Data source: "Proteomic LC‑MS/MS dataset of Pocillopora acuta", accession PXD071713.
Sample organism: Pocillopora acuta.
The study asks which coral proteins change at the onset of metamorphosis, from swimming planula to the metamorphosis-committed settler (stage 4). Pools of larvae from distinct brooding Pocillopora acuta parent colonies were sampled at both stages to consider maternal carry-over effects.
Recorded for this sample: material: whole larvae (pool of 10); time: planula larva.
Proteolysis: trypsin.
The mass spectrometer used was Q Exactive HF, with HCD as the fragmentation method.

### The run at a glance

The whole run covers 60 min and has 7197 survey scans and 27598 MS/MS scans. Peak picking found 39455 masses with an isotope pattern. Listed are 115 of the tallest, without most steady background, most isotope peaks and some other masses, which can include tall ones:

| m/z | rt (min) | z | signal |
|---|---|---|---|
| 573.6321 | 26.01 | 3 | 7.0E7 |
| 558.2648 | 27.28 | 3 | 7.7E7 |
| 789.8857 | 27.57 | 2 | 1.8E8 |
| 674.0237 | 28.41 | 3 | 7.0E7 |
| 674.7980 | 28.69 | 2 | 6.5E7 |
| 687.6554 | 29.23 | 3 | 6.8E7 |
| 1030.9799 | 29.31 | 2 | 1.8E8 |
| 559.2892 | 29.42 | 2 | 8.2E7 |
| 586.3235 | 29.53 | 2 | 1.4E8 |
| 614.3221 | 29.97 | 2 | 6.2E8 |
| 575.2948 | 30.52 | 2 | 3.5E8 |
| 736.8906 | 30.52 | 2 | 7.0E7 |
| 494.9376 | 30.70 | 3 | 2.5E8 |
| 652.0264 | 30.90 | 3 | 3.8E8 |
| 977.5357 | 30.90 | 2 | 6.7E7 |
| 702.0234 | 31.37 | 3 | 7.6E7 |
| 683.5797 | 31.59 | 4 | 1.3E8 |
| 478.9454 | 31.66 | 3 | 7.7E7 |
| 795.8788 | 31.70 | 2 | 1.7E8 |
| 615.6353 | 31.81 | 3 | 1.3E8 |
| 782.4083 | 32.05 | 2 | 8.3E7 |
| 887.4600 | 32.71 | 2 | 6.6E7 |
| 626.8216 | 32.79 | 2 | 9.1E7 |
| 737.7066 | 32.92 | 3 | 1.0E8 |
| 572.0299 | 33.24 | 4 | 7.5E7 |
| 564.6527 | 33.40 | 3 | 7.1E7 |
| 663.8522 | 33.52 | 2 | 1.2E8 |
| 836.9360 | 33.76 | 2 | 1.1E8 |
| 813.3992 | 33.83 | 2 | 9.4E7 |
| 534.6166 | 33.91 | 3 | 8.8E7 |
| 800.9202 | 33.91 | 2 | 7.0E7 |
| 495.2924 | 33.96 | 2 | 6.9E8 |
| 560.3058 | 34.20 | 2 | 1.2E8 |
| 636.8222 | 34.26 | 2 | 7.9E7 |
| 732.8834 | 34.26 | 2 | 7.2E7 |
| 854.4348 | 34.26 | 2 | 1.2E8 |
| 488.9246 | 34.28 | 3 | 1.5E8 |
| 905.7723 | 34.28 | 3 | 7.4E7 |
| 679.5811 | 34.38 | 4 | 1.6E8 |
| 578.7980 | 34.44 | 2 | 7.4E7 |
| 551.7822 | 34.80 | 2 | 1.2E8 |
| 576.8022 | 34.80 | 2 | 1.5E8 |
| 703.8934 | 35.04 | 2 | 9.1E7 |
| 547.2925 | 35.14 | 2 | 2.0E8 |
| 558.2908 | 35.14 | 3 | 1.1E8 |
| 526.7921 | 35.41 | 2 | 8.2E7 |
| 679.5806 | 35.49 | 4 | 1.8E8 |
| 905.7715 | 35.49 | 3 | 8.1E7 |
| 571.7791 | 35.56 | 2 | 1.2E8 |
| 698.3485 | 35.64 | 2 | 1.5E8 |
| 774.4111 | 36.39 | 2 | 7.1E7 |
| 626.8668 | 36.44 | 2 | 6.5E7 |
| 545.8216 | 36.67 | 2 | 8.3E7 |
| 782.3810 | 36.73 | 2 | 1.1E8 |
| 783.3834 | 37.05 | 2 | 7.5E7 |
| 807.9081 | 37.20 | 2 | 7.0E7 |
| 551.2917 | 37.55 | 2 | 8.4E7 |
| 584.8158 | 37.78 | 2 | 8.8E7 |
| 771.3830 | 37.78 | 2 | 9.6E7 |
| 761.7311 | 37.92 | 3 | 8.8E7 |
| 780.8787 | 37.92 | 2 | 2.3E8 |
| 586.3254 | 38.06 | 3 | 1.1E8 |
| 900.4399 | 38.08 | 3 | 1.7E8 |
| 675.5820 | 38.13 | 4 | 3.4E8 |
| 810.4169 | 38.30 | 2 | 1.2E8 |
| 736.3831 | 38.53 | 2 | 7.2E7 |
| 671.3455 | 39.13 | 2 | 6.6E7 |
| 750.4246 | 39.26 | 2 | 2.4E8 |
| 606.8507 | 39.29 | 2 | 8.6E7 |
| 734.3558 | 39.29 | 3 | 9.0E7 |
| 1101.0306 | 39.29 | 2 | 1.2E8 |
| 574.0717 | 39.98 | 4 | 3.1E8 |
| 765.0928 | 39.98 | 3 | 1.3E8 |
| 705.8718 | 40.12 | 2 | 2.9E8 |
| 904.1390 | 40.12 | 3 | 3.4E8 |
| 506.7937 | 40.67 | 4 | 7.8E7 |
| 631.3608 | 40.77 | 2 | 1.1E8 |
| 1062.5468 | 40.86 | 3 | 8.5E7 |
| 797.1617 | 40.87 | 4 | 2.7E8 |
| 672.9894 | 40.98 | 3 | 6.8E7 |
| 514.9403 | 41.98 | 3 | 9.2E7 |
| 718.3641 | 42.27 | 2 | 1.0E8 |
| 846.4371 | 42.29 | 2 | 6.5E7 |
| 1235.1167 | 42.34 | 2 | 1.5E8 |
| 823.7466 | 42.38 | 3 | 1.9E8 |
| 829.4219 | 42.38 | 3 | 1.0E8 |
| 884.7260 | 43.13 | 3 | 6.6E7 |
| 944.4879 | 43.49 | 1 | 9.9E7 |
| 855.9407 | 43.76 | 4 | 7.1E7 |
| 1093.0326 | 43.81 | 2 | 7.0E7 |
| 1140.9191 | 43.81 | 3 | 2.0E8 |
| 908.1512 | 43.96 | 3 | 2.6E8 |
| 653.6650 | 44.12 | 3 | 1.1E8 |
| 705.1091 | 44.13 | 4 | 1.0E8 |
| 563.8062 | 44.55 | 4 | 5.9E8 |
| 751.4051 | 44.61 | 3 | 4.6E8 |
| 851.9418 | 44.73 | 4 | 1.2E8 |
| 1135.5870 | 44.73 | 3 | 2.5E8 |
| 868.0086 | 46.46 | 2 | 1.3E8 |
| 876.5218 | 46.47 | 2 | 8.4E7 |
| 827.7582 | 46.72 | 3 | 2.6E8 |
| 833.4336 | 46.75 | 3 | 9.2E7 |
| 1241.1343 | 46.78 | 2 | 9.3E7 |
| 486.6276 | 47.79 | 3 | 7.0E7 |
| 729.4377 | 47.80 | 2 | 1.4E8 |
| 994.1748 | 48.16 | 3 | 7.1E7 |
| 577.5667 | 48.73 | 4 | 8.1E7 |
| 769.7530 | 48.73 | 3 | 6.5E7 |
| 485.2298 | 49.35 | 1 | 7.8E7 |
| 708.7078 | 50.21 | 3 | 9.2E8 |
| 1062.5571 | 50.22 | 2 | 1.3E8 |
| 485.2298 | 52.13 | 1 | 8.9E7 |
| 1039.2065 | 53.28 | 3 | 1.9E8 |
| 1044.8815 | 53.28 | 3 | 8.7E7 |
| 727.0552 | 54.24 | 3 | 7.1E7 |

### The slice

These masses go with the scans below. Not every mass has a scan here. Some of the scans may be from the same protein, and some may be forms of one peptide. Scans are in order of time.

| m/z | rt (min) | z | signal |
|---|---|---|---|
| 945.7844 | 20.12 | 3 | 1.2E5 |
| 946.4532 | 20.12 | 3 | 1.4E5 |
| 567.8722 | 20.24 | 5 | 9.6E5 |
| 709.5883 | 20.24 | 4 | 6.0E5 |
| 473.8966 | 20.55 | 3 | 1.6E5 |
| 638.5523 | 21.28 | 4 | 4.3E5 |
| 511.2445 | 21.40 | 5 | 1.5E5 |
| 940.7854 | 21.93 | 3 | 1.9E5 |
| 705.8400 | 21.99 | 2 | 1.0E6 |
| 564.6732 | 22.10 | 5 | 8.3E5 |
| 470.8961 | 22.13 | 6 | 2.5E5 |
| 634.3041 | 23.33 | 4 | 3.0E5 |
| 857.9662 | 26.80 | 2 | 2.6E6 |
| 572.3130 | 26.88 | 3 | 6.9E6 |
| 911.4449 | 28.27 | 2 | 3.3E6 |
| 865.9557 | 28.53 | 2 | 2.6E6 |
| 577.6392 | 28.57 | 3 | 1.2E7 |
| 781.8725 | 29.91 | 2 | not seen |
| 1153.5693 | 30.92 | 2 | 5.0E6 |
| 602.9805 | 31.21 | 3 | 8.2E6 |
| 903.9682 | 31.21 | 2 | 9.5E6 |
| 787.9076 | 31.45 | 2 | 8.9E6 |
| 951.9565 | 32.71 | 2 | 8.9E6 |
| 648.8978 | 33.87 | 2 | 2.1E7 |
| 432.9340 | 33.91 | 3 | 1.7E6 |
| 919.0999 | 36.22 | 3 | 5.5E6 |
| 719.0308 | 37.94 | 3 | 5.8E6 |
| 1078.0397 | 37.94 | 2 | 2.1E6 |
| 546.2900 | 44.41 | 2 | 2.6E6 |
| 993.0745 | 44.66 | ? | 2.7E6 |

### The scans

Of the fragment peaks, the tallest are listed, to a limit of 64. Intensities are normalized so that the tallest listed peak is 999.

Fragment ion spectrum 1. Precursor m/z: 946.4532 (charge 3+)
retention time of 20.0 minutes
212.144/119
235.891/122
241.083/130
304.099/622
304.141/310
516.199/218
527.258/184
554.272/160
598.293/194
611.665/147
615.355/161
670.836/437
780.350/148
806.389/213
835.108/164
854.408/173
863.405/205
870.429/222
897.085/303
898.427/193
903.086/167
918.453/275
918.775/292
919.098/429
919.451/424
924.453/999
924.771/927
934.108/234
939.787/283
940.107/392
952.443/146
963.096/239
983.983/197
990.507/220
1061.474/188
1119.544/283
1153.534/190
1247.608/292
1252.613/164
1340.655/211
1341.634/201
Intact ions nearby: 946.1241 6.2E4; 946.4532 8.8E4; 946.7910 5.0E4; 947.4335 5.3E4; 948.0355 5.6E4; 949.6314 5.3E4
Peptide candidates:
#1 ERDDQLLM(ox)AENEKQEALHAAHNEK at M+2	85%
Protein: Rootletin-like coiled-coil domain-containing protein (pdam_00009995, A0A3M6V0K0, Pocillopora damicornis)
Fragment matches: 516.20 -> b4, 527.26 -> y4, 598.29 -> y5, 806.39 -> y7, 870.43 -> b7, 940.11 -> parent-NH3+++, 990.51 -> y9, 1119.54 -> y10, 1247.61 -> y11

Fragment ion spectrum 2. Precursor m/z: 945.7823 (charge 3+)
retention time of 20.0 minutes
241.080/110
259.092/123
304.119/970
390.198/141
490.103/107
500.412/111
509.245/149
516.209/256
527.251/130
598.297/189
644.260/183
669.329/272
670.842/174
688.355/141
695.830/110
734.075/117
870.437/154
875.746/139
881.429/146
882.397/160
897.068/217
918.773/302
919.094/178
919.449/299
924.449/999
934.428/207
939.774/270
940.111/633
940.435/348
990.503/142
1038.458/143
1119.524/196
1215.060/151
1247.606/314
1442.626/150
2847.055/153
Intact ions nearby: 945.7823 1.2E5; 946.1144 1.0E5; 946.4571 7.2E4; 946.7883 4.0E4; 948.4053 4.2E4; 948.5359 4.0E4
Peptide candidates:
#1 ERDDQLLM(ox)AENEKQEALHAAHNEK	90%
Protein: Rootletin-like coiled-coil domain-containing protein (pdam_00009995, A0A3M6V0K0, Pocillopora damicornis)
Fragment matches: 390.20 -> y3, 509.25 -> b8++, 516.21 -> b4, 527.25 -> y4, 598.30 -> y5, 644.26 -> b5, 669.33 -> y6, 688.36 -> y12++, 870.44 -> b7, 924.45 -> parent-CH4SO+++, 939.77 -> parent-H2O+++, 940.11 -> parent-NH3+++, 990.50 -> y9, 1119.52 -> b19++, 1215.06 -> b21-NH3++, 1247.61 -> y11, 1442.63 -> b12-H2O

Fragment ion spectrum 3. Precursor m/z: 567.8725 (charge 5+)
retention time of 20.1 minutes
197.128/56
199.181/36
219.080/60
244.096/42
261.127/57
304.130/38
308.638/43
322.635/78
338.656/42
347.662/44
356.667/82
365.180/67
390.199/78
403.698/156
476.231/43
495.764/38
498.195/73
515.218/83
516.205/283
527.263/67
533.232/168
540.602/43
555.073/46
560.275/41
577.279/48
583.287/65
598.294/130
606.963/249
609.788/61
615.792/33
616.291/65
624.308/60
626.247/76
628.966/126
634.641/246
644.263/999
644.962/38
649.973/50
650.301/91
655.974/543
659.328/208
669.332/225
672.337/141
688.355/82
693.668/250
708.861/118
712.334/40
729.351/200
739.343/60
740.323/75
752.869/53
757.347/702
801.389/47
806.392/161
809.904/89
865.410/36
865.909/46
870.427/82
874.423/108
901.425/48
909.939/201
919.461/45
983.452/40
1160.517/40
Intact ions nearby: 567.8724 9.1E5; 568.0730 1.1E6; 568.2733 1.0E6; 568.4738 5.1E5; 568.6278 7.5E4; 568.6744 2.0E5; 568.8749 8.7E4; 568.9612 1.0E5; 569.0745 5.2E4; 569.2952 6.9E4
The same neutral mass as scan 2, at another charge and at about the same time. The peaks in common include scan 2's b4, b5, b7, y3, y4, y5, y6 and y12++.
Peptide candidates:
#1 ERDDQLLM(ox)AENEKQEALHAAHNEK	99%
Protein: Rootletin-like coiled-coil domain-containing protein (pdam_00009995, A0A3M6V0K0, Pocillopora damicornis)
Fragment matches: 219.08 -> internal-M(ox)A, 261.13 -> internal-LM(ox), 322.64 -> b5++, 390.20 -> y3, 403.70 -> y7++, 495.76 -> y9++, 498.20 -> b4-H2O, 515.22 -> internal-RDDQ, 516.21 -> b4, 527.26 -> y4, 555.07 -> parent-CH4SO^5, 560.28 -> y10++, 583.29 -> y15+++, 598.29 -> y5, 606.96 -> y16+++, 615.79 -> y11-NH3++, 624.31 -> y11++, 626.25 -> b5-H2O, 644.26 -> b5, 655.97 -> y17+++, 669.33 -> y6, 688.36 -> y12++, 693.67 -> y18+++, 729.35 -> a6, 739.34 -> b6-H2O, 740.32 -> b6-NH3, 752.87 -> y13++, 757.35 -> b6, 801.39 -> y14-NH3++, 806.39 -> y7, 809.90 -> y14++, 865.41 -> y15-H2O++, 865.91 -> y15-NH3++, 870.43 -> b7, 874.42 -> y15++, 901.43 -> y16-NH3++, 909.94 -> y16++, 919.46 -> y8, 983.45 -> y17++

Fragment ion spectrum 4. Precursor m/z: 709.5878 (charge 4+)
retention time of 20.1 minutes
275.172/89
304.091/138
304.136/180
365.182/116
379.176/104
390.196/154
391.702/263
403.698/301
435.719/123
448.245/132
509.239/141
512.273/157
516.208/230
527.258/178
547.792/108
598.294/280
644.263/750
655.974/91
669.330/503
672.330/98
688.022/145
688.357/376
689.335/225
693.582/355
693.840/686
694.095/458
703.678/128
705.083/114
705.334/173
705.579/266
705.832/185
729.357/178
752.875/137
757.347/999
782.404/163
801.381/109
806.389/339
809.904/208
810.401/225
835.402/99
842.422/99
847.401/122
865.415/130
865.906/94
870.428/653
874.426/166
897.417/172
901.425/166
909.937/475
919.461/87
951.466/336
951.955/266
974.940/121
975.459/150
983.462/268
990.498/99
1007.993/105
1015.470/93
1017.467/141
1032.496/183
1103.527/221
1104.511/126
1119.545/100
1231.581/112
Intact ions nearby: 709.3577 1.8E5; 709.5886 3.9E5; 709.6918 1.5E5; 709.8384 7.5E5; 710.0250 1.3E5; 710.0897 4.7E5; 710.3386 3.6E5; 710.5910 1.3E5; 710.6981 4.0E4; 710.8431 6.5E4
Same neutral mass as scan 2, in a different charge state and at about the same time. Shared peaks include that scan's b7, b8++, y3, y4, y5, y6, y9 and y12++.
Peptide candidates:
#1 ERDDQLLM(ox)AENEKQEALHAAHNEK	99%
Protein: Rootletin-like coiled-coil domain-containing protein (pdam_00009995, A0A3M6V0K0, Pocillopora damicornis)
Fragment matches: 379.18 -> b6++, 390.20 -> y3, 403.70 -> y7++, 435.72 -> b7++, 509.24 -> b8++, 516.21 -> b4, 527.26 -> y4, 598.29 -> y5, 644.26 -> b5, 655.97 -> y17+++, 669.33 -> y6, 688.36 -> y12++, 705.08 -> parent-H2O++++, 705.33 -> parent-NH3++++, 705.58 -> parent-NH3++++ M+1, 705.83 -> parent-NH3++++ M+2, 752.88 -> y13++, 757.35 -> b6, 801.38 -> y14-NH3++, 806.39 -> y7, 809.90 -> y14++, 810.40 -> y14++ M+1, 865.42 -> y15-H2O++, 865.91 -> y15-NH3++, 870.43 -> b7, 874.43 -> y15++, 901.43 -> y16-NH3++, 909.94 -> y16++, 919.46 -> y8, 974.94 -> y17-NH3++, 983.46 -> y17++, 990.50 -> y9, 1015.47 -> b17++, 1017.47 -> b8, 1119.55 -> y10

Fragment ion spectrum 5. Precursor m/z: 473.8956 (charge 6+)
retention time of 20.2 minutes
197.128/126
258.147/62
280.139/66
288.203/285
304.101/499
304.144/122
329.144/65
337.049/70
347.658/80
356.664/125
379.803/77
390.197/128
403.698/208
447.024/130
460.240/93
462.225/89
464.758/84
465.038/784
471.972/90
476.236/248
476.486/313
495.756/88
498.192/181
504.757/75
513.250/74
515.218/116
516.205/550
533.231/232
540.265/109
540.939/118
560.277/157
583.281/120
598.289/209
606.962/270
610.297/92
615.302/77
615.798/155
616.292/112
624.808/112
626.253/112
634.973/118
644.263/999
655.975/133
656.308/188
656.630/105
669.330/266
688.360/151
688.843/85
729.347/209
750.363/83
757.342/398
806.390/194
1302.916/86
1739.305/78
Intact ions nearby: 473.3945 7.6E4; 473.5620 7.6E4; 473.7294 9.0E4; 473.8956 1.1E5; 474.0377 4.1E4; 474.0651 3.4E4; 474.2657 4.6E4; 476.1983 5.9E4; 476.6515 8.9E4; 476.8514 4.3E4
Peptide candidates:
#1 ERDDQLLM(ox)AENEKQEALHAAHNEK at M+3	85%
#2 ERDDQLLM(ox)AEN(deam)EKQEALHAAHNEK at M+2	10%
#3 ERDDQLLM(ox)AENEKQ(deam)EALHAAHNEK at M+2	5%
Protein: Rootletin-like coiled-coil domain-containing protein (pdam_00009995, A0A3M6V0K0, Pocillopora damicornis)
Fragment matches (first sequence): 258.15 -> y2-H2O, 280.14 -> internal-HAA, 329.14 -> internal-QEA, 390.20 -> y3, 403.70 -> y7++, 460.24 -> y8++, 495.76 -> y9++, 498.19 -> b4-H2O, 515.22 -> internal-RDDQ, 516.21 -> b4, 540.27 -> y14+++, 560.28 -> y10++, 583.28 -> y15+++, 598.29 -> y5, 606.96 -> y16+++, 615.30 -> y11-H2O++, 615.80 -> y11-NH3++, 626.25 -> b5-H2O, 644.26 -> b5, 655.98 -> y17+++, 656.31 -> y17+++ M+1, 669.33 -> y6, 688.36 -> y12++, 729.35 -> a6, 757.34 -> b6, 806.39 -> y7

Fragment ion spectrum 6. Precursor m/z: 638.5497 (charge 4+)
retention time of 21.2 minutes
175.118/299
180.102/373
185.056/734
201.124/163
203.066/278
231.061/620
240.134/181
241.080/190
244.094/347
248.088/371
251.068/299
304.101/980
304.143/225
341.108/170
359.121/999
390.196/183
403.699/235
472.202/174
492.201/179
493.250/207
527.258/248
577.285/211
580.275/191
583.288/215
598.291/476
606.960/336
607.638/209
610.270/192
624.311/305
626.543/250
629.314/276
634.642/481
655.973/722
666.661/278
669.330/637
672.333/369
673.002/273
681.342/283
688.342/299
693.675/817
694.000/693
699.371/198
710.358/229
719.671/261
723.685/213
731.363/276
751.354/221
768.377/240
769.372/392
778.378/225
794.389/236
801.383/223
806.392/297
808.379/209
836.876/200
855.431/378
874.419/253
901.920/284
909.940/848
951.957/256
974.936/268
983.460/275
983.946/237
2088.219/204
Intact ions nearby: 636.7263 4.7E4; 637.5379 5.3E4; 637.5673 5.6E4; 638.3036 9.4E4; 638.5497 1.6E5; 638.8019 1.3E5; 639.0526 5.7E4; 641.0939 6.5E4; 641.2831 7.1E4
Peptide candidates:
#1 DDQLLM(ox)AENEKQEALHAAHNEK at M+1	98%
Protein: Rootletin-like coiled-coil domain-containing protein (pdam_00009995, A0A3M6V0K0, Pocillopora damicornis)
Fragment matches: 203.07 -> a2, 231.06 -> b2, 244.09 -> internal-DQ, 341.11 -> b3-H2O, 359.12 -> b3, 390.20 -> y3, 403.70 -> y7++, 472.20 -> b4, 527.26 -> y4, 580.28 -> y5-H2O, 583.29 -> y15+++, 598.29 -> y5, 606.96 -> y16+++, 624.31 -> y11++, 655.97 -> y17+++, 669.33 -> y6, 693.68 -> y18+++, 731.36 -> y19+++, 801.38 -> y14-NH3++, 806.39 -> y7, 874.42 -> y15++, 909.94 -> y16++, 974.94 -> y17-NH3++, 983.46 -> y17++

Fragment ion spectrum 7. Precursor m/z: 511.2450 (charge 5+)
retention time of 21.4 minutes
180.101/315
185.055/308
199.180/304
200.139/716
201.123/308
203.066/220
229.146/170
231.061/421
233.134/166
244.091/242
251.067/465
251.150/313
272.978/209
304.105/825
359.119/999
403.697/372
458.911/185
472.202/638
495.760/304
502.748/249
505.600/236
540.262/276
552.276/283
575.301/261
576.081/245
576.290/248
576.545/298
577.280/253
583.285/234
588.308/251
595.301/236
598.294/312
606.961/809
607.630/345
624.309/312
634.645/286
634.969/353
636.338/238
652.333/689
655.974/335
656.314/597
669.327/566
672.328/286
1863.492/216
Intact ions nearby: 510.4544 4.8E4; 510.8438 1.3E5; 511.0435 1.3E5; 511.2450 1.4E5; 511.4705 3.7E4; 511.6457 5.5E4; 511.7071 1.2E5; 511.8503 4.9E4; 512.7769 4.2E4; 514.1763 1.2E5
Peptide candidates:
#1 DDQLLM(ox)AENEKQEALHAAHNEK at M+2	95%
Protein: Rootletin-like coiled-coil domain-containing protein (pdam_00009995, A0A3M6V0K0, Pocillopora damicornis)
Fragment matches: 203.07 -> a2, 231.06 -> b2, 359.12 -> b3, 403.70 -> y7++, 472.20 -> b4, 495.76 -> y9++, 540.26 -> y14+++, 583.29 -> y15+++, 598.29 -> y5, 606.96 -> y16+++, 624.31 -> y11++, 655.97 -> y17+++, 669.33 -> y6

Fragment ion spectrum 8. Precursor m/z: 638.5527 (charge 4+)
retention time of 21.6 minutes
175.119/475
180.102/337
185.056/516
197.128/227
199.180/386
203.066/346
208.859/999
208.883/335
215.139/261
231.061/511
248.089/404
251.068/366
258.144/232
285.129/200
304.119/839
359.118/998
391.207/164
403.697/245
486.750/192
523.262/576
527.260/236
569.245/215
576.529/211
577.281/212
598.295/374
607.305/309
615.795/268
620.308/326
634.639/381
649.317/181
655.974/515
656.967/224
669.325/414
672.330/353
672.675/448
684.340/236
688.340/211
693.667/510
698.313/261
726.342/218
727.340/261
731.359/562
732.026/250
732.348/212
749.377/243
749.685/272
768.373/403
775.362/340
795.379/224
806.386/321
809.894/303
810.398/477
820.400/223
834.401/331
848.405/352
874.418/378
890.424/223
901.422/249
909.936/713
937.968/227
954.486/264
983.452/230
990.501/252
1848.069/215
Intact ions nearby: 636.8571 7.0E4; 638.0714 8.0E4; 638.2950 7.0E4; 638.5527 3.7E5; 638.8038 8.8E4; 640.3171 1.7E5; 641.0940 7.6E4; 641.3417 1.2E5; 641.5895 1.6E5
Peptide candidates:
#1 DDQLLM(ox)AENEKQEALHAAHNEK at M+1	99%
Protein: Rootletin-like coiled-coil domain-containing protein (pdam_00009995, A0A3M6V0K0, Pocillopora damicornis)
Fragment matches: 203.07 -> a2, 231.06 -> b2, 258.14 -> y2-H2O, 359.12 -> b3, 403.70 -> y7++, 486.75 -> y9-H2O++, 527.26 -> y4, 598.30 -> y5, 615.80 -> y11-NH3++, 655.97 -> y17+++, 669.33 -> y6, 693.67 -> y18+++, 731.36 -> y19+++, 806.39 -> y7, 809.89 -> y14++, 810.40 -> y14++ M+1, 874.42 -> y15++, 901.42 -> y16-NH3++, 909.94 -> y16++, 983.45 -> y17++, 990.50 -> y9

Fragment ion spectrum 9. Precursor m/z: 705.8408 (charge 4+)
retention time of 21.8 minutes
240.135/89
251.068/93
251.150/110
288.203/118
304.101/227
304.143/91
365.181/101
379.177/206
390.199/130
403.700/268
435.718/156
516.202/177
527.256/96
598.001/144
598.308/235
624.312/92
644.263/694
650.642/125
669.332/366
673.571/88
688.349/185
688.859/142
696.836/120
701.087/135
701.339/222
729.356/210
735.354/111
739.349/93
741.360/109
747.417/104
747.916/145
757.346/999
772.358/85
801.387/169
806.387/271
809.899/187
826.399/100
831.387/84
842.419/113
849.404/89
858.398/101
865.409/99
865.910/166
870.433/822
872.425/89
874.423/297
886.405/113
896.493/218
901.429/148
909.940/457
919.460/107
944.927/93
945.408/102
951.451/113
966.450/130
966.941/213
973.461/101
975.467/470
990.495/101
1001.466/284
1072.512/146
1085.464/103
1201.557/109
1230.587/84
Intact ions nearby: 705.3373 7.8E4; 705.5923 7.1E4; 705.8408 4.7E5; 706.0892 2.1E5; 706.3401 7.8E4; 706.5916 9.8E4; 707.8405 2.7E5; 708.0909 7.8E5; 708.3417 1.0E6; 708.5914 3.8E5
Peptide candidates:
#1 ERDDQLLMAENEKQEALHAAHNEK at M+1	99%
Protein: Rootletin-like coiled-coil domain-containing protein (pdam_00009995, A0A3M6V0K0, Pocillopora damicornis)
Fragment matches: 251.15 -> internal-LH, 379.18 -> b6++, 390.20 -> y3, 403.70 -> y7++, 435.72 -> b7++, 516.20 -> b4, 527.26 -> y4, 624.31 -> y11++, 644.26 -> b5, 650.64 -> y17+++, 669.33 -> y6, 688.35 -> y12++, 701.09 -> parent-H2O++++, 701.34 -> parent-NH3++++, 729.36 -> a6, 739.35 -> b6-H2O, 741.36 -> b19+++, 757.35 -> b6, 801.39 -> y14-NH3++, 806.39 -> y7, 809.90 -> y14++, 865.41 -> y15-H2O++, 865.91 -> y15-NH3++, 870.43 -> b7, 874.42 -> y15++, 901.43 -> y16-NH3++, 909.94 -> y16++, 919.46 -> y8, 966.45 -> y17-H2O++, 966.94 -> y17-NH3++, 975.47 -> y17++, 990.50 -> y9, 1001.47 -> b8, 1072.51 -> b9, 1201.56 -> b10, 1230.59 -> y11-NH3

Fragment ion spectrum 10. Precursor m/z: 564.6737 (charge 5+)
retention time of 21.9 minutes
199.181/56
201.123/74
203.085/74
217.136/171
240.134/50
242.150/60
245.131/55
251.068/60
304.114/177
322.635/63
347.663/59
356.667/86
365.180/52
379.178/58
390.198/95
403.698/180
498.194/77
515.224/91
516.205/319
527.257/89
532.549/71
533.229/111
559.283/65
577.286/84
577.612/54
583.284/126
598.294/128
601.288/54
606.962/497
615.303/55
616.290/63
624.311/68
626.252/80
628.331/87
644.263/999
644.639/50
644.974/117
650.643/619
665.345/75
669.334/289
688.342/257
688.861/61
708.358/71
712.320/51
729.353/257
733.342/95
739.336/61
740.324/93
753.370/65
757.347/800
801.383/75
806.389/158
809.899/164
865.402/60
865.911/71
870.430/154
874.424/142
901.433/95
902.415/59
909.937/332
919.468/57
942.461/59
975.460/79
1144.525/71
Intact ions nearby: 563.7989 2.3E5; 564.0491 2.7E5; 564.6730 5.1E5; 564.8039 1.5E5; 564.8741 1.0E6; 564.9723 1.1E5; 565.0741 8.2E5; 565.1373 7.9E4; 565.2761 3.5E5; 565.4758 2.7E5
Compared with scan 4, the neutral mass is about 15.99 Da lighter. Recurring here: scan 4's y5, y6, y7, y7++, y8, y14++, y15++ and y16++. Moved by the same mass, divided by the ion's charge: scan 4's y17++ to 975.46, y17+++ to 650.64.
Peptide candidates:
#1 ERDDQLLMAENEKQEALHAAHNEK	99%
Protein: Rootletin-like coiled-coil domain-containing protein (pdam_00009995, A0A3M6V0K0, Pocillopora damicornis)
Fragment matches: 203.09 -> internal-MA, 217.14 -> internal-LM-CO, 242.15 -> internal-QL, 245.13 -> internal-LM, 322.64 -> b5++, 379.18 -> b6++, 390.20 -> y3, 403.70 -> y7++, 498.19 -> b4-H2O, 515.22 -> internal-RDDQ, 516.21 -> b4, 527.26 -> y4, 583.28 -> y15+++, 598.29 -> y5, 606.96 -> y16+++, 615.30 -> y11-H2O++, 624.31 -> y11++, 626.25 -> b5-H2O, 644.26 -> b5, 650.64 -> y17+++, 669.33 -> y6, 688.34 -> y18+++, 729.35 -> a6, 739.34 -> b6-H2O, 740.32 -> b6-NH3, 757.35 -> b6, 801.38 -> y14-NH3++, 806.39 -> y7, 809.90 -> y14++, 865.91 -> y15-NH3++, 870.43 -> b7, 874.42 -> y15++, 901.43 -> y16-NH3++, 909.94 -> y16++, 919.47 -> y8, 975.46 -> y17++

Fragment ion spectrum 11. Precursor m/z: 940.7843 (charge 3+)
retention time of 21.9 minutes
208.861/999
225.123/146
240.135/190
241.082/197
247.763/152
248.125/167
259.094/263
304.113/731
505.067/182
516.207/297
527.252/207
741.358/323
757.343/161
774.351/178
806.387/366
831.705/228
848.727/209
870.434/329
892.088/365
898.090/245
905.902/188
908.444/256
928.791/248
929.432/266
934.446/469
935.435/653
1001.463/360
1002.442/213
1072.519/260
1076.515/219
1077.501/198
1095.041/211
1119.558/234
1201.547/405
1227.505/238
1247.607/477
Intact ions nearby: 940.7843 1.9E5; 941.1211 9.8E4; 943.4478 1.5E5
Peptide candidates:
#1 ERDDQLLMAENEKQEALHAAHNEK at M+1	85%
Protein: Rootletin-like coiled-coil domain-containing protein (pdam_00009995, A0A3M6V0K0, Pocillopora damicornis)
Fragment matches: 516.21 -> b4, 527.25 -> y4, 757.34 -> b6, 806.39 -> y7, 870.43 -> b7, 934.45 -> parent-H2O+++, 1001.46 -> b8, 1072.52 -> b9, 1119.56 -> y10, 1201.55 -> b10, 1247.61 -> y11

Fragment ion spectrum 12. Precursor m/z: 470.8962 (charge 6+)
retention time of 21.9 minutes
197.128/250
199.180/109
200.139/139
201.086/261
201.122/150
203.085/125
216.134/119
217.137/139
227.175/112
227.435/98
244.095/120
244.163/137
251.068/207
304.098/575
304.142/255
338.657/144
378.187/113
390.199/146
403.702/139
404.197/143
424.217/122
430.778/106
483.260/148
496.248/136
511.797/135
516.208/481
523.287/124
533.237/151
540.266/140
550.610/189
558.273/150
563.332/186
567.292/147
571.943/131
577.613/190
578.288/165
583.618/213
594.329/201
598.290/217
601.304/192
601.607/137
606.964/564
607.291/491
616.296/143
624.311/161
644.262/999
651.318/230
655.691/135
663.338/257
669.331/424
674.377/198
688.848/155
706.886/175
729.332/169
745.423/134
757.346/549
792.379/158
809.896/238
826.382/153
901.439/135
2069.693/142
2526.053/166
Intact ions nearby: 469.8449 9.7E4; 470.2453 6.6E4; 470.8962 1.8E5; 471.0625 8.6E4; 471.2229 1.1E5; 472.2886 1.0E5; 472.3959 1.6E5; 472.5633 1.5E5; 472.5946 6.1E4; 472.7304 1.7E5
Peptide candidates:
#1 ERDDQLLMAENEKQEALHAAHNEK at M+1	90%
Protein: Rootletin-like coiled-coil domain-containing protein (pdam_00009995, A0A3M6V0K0, Pocillopora damicornis)
Fragment matches: 390.20 -> y3, 403.70 -> y7++, 516.21 -> b4, 540.27 -> y14+++, 598.29 -> y5, 606.96 -> y16+++, 624.31 -> y11++, 644.26 -> b5, 651.32 -> y6-H2O, 669.33 -> y6, 757.35 -> b6, 809.90 -> y14++, 901.44 -> y16-NH3++

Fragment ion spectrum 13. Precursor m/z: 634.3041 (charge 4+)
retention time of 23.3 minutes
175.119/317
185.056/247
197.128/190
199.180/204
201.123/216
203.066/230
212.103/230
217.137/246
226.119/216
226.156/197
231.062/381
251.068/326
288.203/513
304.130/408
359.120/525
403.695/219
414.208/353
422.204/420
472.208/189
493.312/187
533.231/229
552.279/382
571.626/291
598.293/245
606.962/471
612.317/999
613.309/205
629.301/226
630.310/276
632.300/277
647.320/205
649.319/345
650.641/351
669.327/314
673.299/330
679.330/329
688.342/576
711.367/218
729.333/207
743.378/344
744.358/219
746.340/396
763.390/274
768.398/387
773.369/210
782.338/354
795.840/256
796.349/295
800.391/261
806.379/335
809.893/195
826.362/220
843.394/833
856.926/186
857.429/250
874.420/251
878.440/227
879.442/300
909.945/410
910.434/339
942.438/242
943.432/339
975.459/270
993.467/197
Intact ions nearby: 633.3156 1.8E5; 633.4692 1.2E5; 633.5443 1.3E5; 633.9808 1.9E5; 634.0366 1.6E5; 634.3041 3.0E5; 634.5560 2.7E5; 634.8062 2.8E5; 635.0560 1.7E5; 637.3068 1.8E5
Relative to scan 10, this peptide measures about 285.14 Da lighter. Recurring here: that scan's y7++, y14++, y15++, y16++, y16+++, y17++, y17+++ and y18+++. Moved by the same mass: scan 10's b4 to 231.06 (b2 here), b5 to 359.12 (b3 here), b6 to 472.21 (b4 here).
Peptide candidates:
#1 DDQLLMAENEKQEALHAAHNEK	90%
Protein: Rootletin-like coiled-coil domain-containing protein (pdam_00009995, A0A3M6V0K0, Pocillopora damicornis)
Fragment matches: 203.07 -> a2, 231.06 -> b2, 359.12 -> b3, 403.70 -> y7++, 472.21 -> b4, 598.29 -> y5, 606.96 -> y16+++, 650.64 -> y17+++, 669.33 -> y6, 688.34 -> y18+++, 744.36 -> y13-NH3++, 806.38 -> y7, 809.89 -> y14++, 874.42 -> y15++, 909.95 -> y16++, 975.46 -> y17++

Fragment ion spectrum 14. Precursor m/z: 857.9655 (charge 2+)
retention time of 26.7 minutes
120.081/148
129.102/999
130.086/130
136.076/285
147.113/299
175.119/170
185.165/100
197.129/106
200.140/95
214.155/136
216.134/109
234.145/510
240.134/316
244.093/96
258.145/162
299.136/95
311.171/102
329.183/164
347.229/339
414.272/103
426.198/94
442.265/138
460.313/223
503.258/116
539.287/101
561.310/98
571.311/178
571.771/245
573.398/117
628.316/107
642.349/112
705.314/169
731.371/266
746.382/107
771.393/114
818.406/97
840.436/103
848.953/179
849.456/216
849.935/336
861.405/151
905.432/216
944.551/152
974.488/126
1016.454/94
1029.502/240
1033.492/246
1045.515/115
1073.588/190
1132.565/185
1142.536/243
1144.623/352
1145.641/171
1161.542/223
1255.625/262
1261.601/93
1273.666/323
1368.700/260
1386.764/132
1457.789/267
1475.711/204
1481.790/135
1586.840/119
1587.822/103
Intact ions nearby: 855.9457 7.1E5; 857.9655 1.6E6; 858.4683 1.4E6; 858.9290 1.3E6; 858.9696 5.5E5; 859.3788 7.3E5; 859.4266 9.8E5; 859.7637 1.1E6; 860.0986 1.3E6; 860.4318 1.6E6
Peptide candidates:
#1 KEALEAENQELLLSK	99%
Protein: Rootletin-like coiled-coil domain-containing protein (pdam_00009995, A0A3M6V0K0, Pocillopora damicornis)
Fragment matches: 129.10 -> y1-H2O, 130.09 -> y1-NH3, 147.11 -> y1, 216.13 -> y2-H2O, 234.15 -> y2, 240.13 -> b2-H2O, 244.09 -> internal-EN, 258.15 -> b2, 311.17 -> b3-H2O, 329.18 -> b3, 347.23 -> y3, 414.27 -> a4, 442.27 -> b4, 460.31 -> y4, 571.31 -> b5, 571.77 -> b10++, 573.40 -> y5, 628.32 -> b11++, 642.35 -> b6, 771.39 -> b7, 848.95 -> parent-H2O++, 849.46 -> parent-NH3++, 944.55 -> y8, 1073.59 -> y9, 1142.54 -> b10, 1144.62 -> y10, 1255.63 -> b11, 1273.67 -> y11, 1368.70 -> b12, 1386.76 -> y12, 1457.79 -> y13, 1481.79 -> b13, 1586.84 -> y14
Looks chimeric with: QISNLQQSISDAEQR (2+, m/z 858.93): 175.12 -> y1, 503.26 -> y4, 705.31 -> y6, 818.41 -> y7, 905.43 -> y8, 1033.49 -> y9, 1475.71 -> y13

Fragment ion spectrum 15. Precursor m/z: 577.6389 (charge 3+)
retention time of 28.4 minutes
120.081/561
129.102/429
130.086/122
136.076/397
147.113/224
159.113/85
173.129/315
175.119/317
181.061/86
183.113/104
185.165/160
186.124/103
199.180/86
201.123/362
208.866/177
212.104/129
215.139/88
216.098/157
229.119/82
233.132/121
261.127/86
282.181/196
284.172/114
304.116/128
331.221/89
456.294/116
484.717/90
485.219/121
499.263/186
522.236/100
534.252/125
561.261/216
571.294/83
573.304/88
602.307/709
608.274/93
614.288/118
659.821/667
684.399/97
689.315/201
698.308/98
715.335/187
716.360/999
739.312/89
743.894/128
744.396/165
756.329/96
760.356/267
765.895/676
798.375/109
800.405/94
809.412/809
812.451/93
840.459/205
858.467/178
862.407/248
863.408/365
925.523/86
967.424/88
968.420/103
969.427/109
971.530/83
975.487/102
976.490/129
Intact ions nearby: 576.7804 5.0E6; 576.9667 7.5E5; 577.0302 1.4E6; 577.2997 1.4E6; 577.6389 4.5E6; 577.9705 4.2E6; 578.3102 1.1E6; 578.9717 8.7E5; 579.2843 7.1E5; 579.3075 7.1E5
Peptide candidates:
#1 ISVLDSSLAQAEGERR	90%
Protein: Rootletin-like coiled-coil domain-containing protein (pdam_00009995, A0A3M6V0K0, Pocillopora damicornis)
Fragment matches: 173.13 -> a2, 175.12 -> y1, 183.11 -> b2-H2O, 201.12 -> b2, 229.12 -> internal-LD, 282.18 -> b3-H2O, 331.22 -> y2, 602.31 -> y11++, 659.82 -> y12++, 716.36 -> y13++, 765.90 -> y14++, 800.41 -> y15-H2O++, 809.41 -> y15++

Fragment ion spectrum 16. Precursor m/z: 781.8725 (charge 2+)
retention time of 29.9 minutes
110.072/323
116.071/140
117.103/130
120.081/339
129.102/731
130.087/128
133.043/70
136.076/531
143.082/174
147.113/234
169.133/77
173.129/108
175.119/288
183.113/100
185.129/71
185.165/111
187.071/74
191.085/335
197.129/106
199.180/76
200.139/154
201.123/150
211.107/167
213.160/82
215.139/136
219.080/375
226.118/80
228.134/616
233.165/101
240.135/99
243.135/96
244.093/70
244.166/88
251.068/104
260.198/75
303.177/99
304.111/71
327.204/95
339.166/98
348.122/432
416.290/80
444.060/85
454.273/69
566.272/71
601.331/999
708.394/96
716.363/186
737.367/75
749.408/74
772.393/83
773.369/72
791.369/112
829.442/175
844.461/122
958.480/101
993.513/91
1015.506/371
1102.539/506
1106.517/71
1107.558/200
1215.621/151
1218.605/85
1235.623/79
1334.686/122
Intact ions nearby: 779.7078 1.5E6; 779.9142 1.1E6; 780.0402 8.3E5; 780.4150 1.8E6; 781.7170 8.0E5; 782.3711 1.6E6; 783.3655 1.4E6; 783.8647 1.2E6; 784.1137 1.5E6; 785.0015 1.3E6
Peptide candidates:
#1 SMELSGEIDPETVR	99%
Protein: Rootletin-like coiled-coil domain-containing protein (pdam_00009995, A0A3M6V0K0, Pocillopora damicornis)
Fragment matches: 175.12 -> y1, 191.09 -> a2, 219.08 -> b2, 348.12 -> b3, 601.33 -> y5, 716.36 -> y6, 829.44 -> y7, 958.48 -> y8, 1015.51 -> y9, 1102.54 -> y10, 1215.62 -> y11

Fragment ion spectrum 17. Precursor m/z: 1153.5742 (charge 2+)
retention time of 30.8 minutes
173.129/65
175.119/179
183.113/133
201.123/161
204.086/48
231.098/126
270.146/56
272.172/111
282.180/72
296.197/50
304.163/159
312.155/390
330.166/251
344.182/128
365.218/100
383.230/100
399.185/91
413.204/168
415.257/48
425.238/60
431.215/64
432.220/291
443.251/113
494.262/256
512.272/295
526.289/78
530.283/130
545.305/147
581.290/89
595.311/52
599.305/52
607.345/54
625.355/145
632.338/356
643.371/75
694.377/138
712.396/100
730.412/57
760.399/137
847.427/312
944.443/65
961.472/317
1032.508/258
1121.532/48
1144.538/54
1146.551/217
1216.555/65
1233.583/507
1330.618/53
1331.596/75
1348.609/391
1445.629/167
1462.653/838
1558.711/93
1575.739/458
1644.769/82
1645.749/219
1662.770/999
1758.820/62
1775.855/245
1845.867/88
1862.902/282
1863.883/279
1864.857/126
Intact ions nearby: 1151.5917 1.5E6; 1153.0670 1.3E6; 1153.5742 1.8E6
Peptide candidates:
#1 VTELSLSLNDSNANSQSLQER at M+1	99%
Protein: Rootletin-like coiled-coil domain-containing protein (pdam_00009995, A0A3M6V0K0, Pocillopora damicornis)
Fragment matches: 173.13 -> a2, 175.12 -> y1, 183.11 -> b2-H2O, 201.12 -> b2, 231.10 -> internal-TE, 304.16 -> y2, 312.16 -> b3-H2O, 330.17 -> b3, 344.18 -> internal-TEL, 415.26 -> a4, 425.24 -> b4-H2O, 431.22 -> internal-TELS, 432.22 -> y3, 443.25 -> b4, 512.27 -> b5-H2O, 530.28 -> b5, 545.31 -> y4, 625.36 -> b6-H2O, 632.34 -> y5, 643.37 -> b6, 760.40 -> y6, 847.43 -> y7, 944.44 -> y8-NH3, 961.47 -> y8, 1032.51 -> y9, 1146.55 -> y10, 1216.56 -> y11-NH3, 1233.58 -> y11, 1331.60 -> y12-NH3, 1348.61 -> y12, 1445.63 -> y13-NH3, 1462.65 -> y13, 1558.71 -> y14-NH3, 1575.74 -> y14, 1644.77 -> y15-H2O, 1645.75 -> y15-NH3, 1662.77 -> y15, 1758.82 -> y16-NH3, 1775.86 -> y16, 1845.87 -> y17-NH3, 1862.90 -> y17

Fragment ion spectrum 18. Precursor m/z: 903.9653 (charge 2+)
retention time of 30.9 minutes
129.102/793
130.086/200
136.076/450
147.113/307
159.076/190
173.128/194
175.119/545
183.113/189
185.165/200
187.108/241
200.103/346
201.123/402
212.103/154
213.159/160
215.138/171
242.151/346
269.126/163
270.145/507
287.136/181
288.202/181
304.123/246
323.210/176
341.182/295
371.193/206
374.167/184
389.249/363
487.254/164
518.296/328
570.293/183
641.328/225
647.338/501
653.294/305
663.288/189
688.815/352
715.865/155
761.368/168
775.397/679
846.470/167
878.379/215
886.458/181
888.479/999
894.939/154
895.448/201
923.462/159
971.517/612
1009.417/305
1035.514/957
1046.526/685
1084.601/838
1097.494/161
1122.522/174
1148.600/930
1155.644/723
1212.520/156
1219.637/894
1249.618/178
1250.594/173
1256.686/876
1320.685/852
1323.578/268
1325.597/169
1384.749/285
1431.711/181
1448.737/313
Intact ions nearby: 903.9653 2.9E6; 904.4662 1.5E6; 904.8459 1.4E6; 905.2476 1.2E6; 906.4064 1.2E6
Peptide candidates:
#1 LSSAQTALM(ox)LQEETIR	99%
Protein: Rootletin-like coiled-coil domain-containing protein (pdam_00009995, A0A3M6V0K0, Pocillopora damicornis)
Fragment matches: 159.08 -> internal-SA, 173.13 -> a2, 175.12 -> y1, 183.11 -> b2-H2O, 200.10 -> internal-AQ, 201.12 -> b2, 215.14 -> internal-TI, 242.15 -> internal-LQ, 269.13 -> internal-SAQ-H2O, 270.15 -> b3-H2O, 287.14 -> internal-SAQ, 288.20 -> y2, 341.18 -> b4-H2O, 371.19 -> internal-LQE, 374.17 -> internal-SSAQ, 389.25 -> y3, 487.25 -> b5, 518.30 -> y4, 570.29 -> b6-H2O, 641.33 -> b7-H2O, 647.34 -> y5, 715.87 -> y12-H2O++, 775.40 -> y6, 888.48 -> y7, 895.45 -> parent-NH3++, 971.52 -> y8-CH4SO, 1035.51 -> y8, 1084.60 -> y9-CH4SO, 1148.60 -> y9, 1155.64 -> y10-CH4SO, 1219.64 -> y10, 1256.69 -> y11-CH4SO, 1320.69 -> y11, 1384.75 -> y12-CH4SO, 1431.71 -> y12-NH3, 1448.74 -> y12

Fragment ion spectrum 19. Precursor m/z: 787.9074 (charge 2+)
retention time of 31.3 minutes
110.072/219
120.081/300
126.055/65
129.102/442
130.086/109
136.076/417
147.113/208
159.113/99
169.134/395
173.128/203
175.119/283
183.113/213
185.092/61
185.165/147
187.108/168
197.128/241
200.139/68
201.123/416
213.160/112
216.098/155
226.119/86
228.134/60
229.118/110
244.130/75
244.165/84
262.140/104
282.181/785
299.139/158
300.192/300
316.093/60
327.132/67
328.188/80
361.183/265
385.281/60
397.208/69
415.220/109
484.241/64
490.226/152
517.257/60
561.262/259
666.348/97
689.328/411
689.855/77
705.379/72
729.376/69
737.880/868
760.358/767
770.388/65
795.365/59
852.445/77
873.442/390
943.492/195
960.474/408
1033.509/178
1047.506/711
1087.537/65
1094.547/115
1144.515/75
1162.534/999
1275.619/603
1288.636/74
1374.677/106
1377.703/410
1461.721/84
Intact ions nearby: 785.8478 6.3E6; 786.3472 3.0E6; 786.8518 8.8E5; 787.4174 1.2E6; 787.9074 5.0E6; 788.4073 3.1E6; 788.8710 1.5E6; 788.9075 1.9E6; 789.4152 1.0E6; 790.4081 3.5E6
Peptide candidates:
#1 ISVLDSSLAQAEGER	99%
Protein: Rootletin-like coiled-coil domain-containing protein (pdam_00009995, A0A3M6V0K0, Pocillopora damicornis)
Fragment matches: 159.11 -> internal-SV-CO, 173.13 -> a2, 175.12 -> y1, 183.11 -> b2-H2O, 185.17 -> internal-VL-CO, 187.11 -> internal-SV, 201.12 -> b2, 213.16 -> internal-VL, 229.12 -> internal-LD, 282.18 -> b3-H2O, 300.19 -> b3, 328.19 -> internal-VLD, 361.18 -> y3, 415.22 -> internal-SVLD, 490.23 -> y4, 561.26 -> y5, 760.36 -> y7, 873.44 -> y8, 960.47 -> y9, 1047.51 -> y10, 1144.52 -> y11-H2O, 1162.53 -> y11, 1275.62 -> y12, 1374.68 -> y13, 1461.72 -> y14

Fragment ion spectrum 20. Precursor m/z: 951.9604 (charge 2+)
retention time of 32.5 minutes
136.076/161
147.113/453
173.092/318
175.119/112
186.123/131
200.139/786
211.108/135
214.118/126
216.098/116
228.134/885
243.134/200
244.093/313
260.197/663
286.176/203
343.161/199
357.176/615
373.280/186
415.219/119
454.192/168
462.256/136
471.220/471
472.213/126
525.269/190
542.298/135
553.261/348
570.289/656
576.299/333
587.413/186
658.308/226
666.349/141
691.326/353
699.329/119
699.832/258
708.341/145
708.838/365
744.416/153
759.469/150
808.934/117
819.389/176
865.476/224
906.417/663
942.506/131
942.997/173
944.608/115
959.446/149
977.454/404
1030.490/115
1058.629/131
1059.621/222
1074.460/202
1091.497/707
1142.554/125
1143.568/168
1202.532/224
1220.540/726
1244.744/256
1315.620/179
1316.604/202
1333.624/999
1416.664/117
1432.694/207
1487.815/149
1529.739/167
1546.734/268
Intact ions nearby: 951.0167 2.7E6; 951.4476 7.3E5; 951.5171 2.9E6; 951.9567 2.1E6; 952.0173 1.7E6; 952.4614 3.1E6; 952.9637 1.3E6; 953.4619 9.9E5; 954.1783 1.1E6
Peptide candidates:
#1 NLENVLENASQDNSDLK	99%
Protein: Rootletin-like coiled-coil domain-containing protein (pdam_00009995, A0A3M6V0K0, Pocillopora damicornis)
Fragment matches: 147.11 -> y1, 186.12 -> internal-NV-CO, 200.14 -> a2, 211.11 -> b2-NH3, 214.12 -> internal-NV, 216.10 -> internal-SQ, 228.13 -> b2, 243.13 -> internal-LE, 244.09 -> internal-EN, 260.20 -> y2, 343.16 -> internal-ENV, 357.18 -> b3, 454.19 -> b4-NH3, 462.26 -> y4, 471.22 -> b4, 553.26 -> b5-NH3, 570.29 -> b5, 576.30 -> y5, 658.31 -> y12-H2O++, 666.35 -> b6-NH3, 691.33 -> y6, 708.34 -> y13-NH3++, 819.39 -> y7, 906.42 -> y8, 959.45 -> y9-H2O, 977.45 -> y9, 1091.50 -> y10, 1202.53 -> y11-H2O, 1220.54 -> y11, 1315.62 -> y12-H2O, 1316.60 -> y12-NH3, 1333.62 -> y12, 1432.69 -> y13, 1546.73 -> y14

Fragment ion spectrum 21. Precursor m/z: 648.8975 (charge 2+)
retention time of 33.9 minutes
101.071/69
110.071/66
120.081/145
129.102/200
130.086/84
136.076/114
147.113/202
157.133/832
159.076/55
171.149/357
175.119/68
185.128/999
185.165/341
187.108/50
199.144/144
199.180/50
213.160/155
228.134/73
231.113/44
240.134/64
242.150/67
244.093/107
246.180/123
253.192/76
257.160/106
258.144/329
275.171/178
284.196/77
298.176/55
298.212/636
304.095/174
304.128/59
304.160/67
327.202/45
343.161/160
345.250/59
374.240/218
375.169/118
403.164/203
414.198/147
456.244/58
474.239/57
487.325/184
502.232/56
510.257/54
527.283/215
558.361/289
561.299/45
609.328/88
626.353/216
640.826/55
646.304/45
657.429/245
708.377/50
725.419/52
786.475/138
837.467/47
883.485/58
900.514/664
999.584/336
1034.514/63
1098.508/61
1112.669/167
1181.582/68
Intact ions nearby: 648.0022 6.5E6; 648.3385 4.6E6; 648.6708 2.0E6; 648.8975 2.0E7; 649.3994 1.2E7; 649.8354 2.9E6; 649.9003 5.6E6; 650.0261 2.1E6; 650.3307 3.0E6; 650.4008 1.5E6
Peptide candidates:
#1 AILVNEVALVQK	99%
Protein: Rootletin-like coiled-coil domain-containing protein (pdam_00009995, A0A3M6V0K0, Pocillopora damicornis)
Fragment matches: 101.07 -> immonium Q, 129.10 -> y1-H2O, 130.09 -> y1-NH3, 147.11 -> y1, 157.13 -> a2, 185.13 -> b2, 185.17 -> internal-LV-CO, 213.16 -> internal-LV, 228.13 -> internal-VQ, 244.09 -> internal-NE, 257.16 -> y2-H2O, 258.14 -> y2-NH3, 275.17 -> y2, 284.20 -> internal-VAL, 298.21 -> b3, 327.20 -> internal-LVN, 343.16 -> internal-VNE, 374.24 -> y3, 414.20 -> internal-NEVA, 456.24 -> internal-LVNE, 487.33 -> y4, 558.36 -> y5, 657.43 -> y6, 786.48 -> y7, 883.49 -> y8-NH3, 900.51 -> y8, 999.58 -> y9, 1112.67 -> y10

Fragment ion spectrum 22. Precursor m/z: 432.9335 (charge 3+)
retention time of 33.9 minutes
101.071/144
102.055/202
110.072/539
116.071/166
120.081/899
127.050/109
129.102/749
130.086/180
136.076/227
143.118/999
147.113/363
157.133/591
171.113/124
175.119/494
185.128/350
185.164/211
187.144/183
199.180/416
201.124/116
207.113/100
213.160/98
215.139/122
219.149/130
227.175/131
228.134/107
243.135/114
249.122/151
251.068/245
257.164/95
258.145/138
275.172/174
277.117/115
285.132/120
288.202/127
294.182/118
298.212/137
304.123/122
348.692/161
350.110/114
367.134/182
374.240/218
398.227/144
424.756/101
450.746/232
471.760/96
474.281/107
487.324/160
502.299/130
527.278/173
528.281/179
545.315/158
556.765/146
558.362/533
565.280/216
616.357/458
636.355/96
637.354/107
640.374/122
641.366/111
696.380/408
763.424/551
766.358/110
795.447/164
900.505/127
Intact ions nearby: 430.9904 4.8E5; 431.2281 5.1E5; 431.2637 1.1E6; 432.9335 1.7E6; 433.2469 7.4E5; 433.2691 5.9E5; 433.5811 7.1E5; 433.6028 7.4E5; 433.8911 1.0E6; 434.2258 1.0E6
Same neutral mass as scan 21, in a different charge state and at about the same time. Shared peaks include that scan's b2, b3, y1, y2, y3, y4 and y5.
Peptide candidates:
#1 AILVNEVALVQK	99%
Protein: Rootletin-like coiled-coil domain-containing protein (pdam_00009995, A0A3M6V0K0, Pocillopora damicornis)
Fragment matches: 101.07 -> immonium Q, 102.06 -> immonium E, 129.10 -> y1-H2O, 130.09 -> y1-NH3, 147.11 -> y1, 157.13 -> a2, 185.13 -> b2, 258.15 -> y2-NH3, 275.17 -> y2, 298.21 -> b3, 374.24 -> y3, 487.32 -> y4, 558.36 -> y5, 640.37 -> b6

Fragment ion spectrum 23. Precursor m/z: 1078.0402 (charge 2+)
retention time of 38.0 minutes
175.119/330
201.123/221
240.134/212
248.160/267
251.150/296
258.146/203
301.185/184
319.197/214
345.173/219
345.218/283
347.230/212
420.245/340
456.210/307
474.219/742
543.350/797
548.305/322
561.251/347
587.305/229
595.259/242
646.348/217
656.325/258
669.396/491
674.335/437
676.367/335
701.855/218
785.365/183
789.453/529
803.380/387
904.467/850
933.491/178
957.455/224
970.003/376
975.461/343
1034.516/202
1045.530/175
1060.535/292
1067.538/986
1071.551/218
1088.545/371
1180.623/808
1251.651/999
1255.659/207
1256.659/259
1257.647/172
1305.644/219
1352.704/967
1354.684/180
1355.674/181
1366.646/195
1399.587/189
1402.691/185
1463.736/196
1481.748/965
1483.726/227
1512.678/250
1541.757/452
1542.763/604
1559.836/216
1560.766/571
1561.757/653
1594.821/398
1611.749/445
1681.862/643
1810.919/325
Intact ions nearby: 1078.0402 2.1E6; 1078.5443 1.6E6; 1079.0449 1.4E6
Peptide candidates:
#1 SEKESLETALYDLQQTATK	99%
Protein: Rootletin-like coiled-coil domain-containing protein (pdam_00009995, A0A3M6V0K0, Pocillopora damicornis)
Fragment matches: 201.12 -> internal-SL, 240.13 -> internal-EK-H2O, 248.16 -> y2, 258.15 -> internal-EK, 301.19 -> y3-H2O, 319.20 -> y3, 345.17 -> b3, 420.25 -> y4, 456.21 -> b4-H2O, 474.22 -> b4, 548.31 -> y5, 561.25 -> b5, 656.33 -> b6-H2O, 674.34 -> b6, 676.37 -> y6, 785.37 -> b7-H2O, 789.45 -> y7, 803.38 -> b7, 904.47 -> y8, 957.46 -> b9-H2O, 970.00 -> y17++, 975.46 -> b9, 1034.52 -> y18++, 1067.54 -> y9, 1088.55 -> b10, 1180.62 -> y10, 1251.65 -> y11, 1352.70 -> y12, 1366.65 -> b12, 1463.74 -> y13-H2O, 1481.75 -> y13, 1594.82 -> y14, 1681.86 -> y15, 1810.92 -> y16

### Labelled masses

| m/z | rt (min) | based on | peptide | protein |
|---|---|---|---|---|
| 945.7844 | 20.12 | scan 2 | ERDDQLLM(ox)AENEKQEALHAAHNEK | Rootletin-like coiled-coil domain-containing protein (A0A3M6V0K0) |
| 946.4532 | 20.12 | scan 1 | ERDDQLLM(ox)AENEKQEALHAAHNEK at M+2 | Rootletin-like coiled-coil domain-containing protein (A0A3M6V0K0) |
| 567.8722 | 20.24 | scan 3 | ERDDQLLM(ox)AENEKQEALHAAHNEK | Rootletin-like coiled-coil domain-containing protein (A0A3M6V0K0) |
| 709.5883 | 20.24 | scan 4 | ERDDQLLM(ox)AENEKQEALHAAHNEK | Rootletin-like coiled-coil domain-containing protein (A0A3M6V0K0) |
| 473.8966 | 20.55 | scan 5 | ERDDQLLM(ox)AENEKQEALHAAHNEK at M+3 | Rootletin-like coiled-coil domain-containing protein (A0A3M6V0K0) |
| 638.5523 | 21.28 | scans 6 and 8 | DDQLLM(ox)AENEKQEALHAAHNEK at M+1 | Rootletin-like coiled-coil domain-containing protein (A0A3M6V0K0) |
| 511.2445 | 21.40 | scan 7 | DDQLLM(ox)AENEKQEALHAAHNEK at M+2 | Rootletin-like coiled-coil domain-containing protein (A0A3M6V0K0) |
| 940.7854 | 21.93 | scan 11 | ERDDQLLMAENEKQEALHAAHNEK at M+1 | Rootletin-like coiled-coil domain-containing protein (A0A3M6V0K0) |
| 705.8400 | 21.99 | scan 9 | ERDDQLLMAENEKQEALHAAHNEK at M+1 | Rootletin-like coiled-coil domain-containing protein (A0A3M6V0K0) |
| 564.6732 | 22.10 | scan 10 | ERDDQLLMAENEKQEALHAAHNEK | Rootletin-like coiled-coil domain-containing protein (A0A3M6V0K0) |
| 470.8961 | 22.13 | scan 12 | ERDDQLLMAENEKQEALHAAHNEK at M+1 | Rootletin-like coiled-coil domain-containing protein (A0A3M6V0K0) |
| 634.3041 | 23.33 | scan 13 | DDQLLMAENEKQEALHAAHNEK | Rootletin-like coiled-coil domain-containing protein (A0A3M6V0K0) |
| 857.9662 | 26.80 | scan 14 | KEALEAENQELLLSK | Rootletin-like coiled-coil domain-containing protein (A0A3M6V0K0) |
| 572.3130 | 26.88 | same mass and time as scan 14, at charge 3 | KEALEAENQELLLSK | Rootletin-like coiled-coil domain-containing protein (A0A3M6V0K0) |
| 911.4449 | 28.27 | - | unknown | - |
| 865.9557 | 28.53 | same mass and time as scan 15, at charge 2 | ISVLDSSLAQAEGERR | Rootletin-like coiled-coil domain-containing protein (A0A3M6V0K0) |
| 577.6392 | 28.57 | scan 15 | ISVLDSSLAQAEGERR | Rootletin-like coiled-coil domain-containing protein (A0A3M6V0K0) |
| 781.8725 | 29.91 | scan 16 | SMELSGEIDPETVR | Rootletin-like coiled-coil domain-containing protein (A0A3M6V0K0) |
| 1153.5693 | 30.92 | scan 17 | VTELSLSLNDSNANSQSLQER at M+1 | Rootletin-like coiled-coil domain-containing protein (A0A3M6V0K0) |
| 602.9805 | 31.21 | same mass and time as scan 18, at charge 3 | LSSAQTALM(ox)LQEETIR | Rootletin-like coiled-coil domain-containing protein (A0A3M6V0K0) |
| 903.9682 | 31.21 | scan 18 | LSSAQTALM(ox)LQEETIR | Rootletin-like coiled-coil domain-containing protein (A0A3M6V0K0) |
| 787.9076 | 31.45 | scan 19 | ISVLDSSLAQAEGER | Rootletin-like coiled-coil domain-containing protein (A0A3M6V0K0) |
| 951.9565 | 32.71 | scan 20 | NLENVLENASQDNSDLK | Rootletin-like coiled-coil domain-containing protein (A0A3M6V0K0) |
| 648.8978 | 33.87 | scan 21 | AILVNEVALVQK | Rootletin-like coiled-coil domain-containing protein (A0A3M6V0K0) |
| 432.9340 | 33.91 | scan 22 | AILVNEVALVQK | Rootletin-like coiled-coil domain-containing protein (A0A3M6V0K0) |
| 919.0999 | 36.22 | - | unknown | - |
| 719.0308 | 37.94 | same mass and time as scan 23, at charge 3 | SEKESLETALYDLQQTATK | Rootletin-like coiled-coil domain-containing protein (A0A3M6V0K0) |
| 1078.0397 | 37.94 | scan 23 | SEKESLETALYDLQQTATK | Rootletin-like coiled-coil domain-containing protein (A0A3M6V0K0) |
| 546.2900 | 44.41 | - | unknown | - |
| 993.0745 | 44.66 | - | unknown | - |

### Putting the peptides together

- Scans 1, 2, 3, 4, 5, 6, 7, 8, 9, 10, 11, 12, 13, 14, 15, 16, 17, 18, 19, 20, 21, 22 and 23: 11 peptides of Rootletin-like coiled-coil domain-containing protein (pdam_00009995, A0A3M6V0K0, Pocillopora damicornis). These scans cover residues 924-942, 947-961, 1056-1091, 1406-1422, 1524-1537, 1603-1618, 1631-1646 and 1757-1777 of its 2148 residues.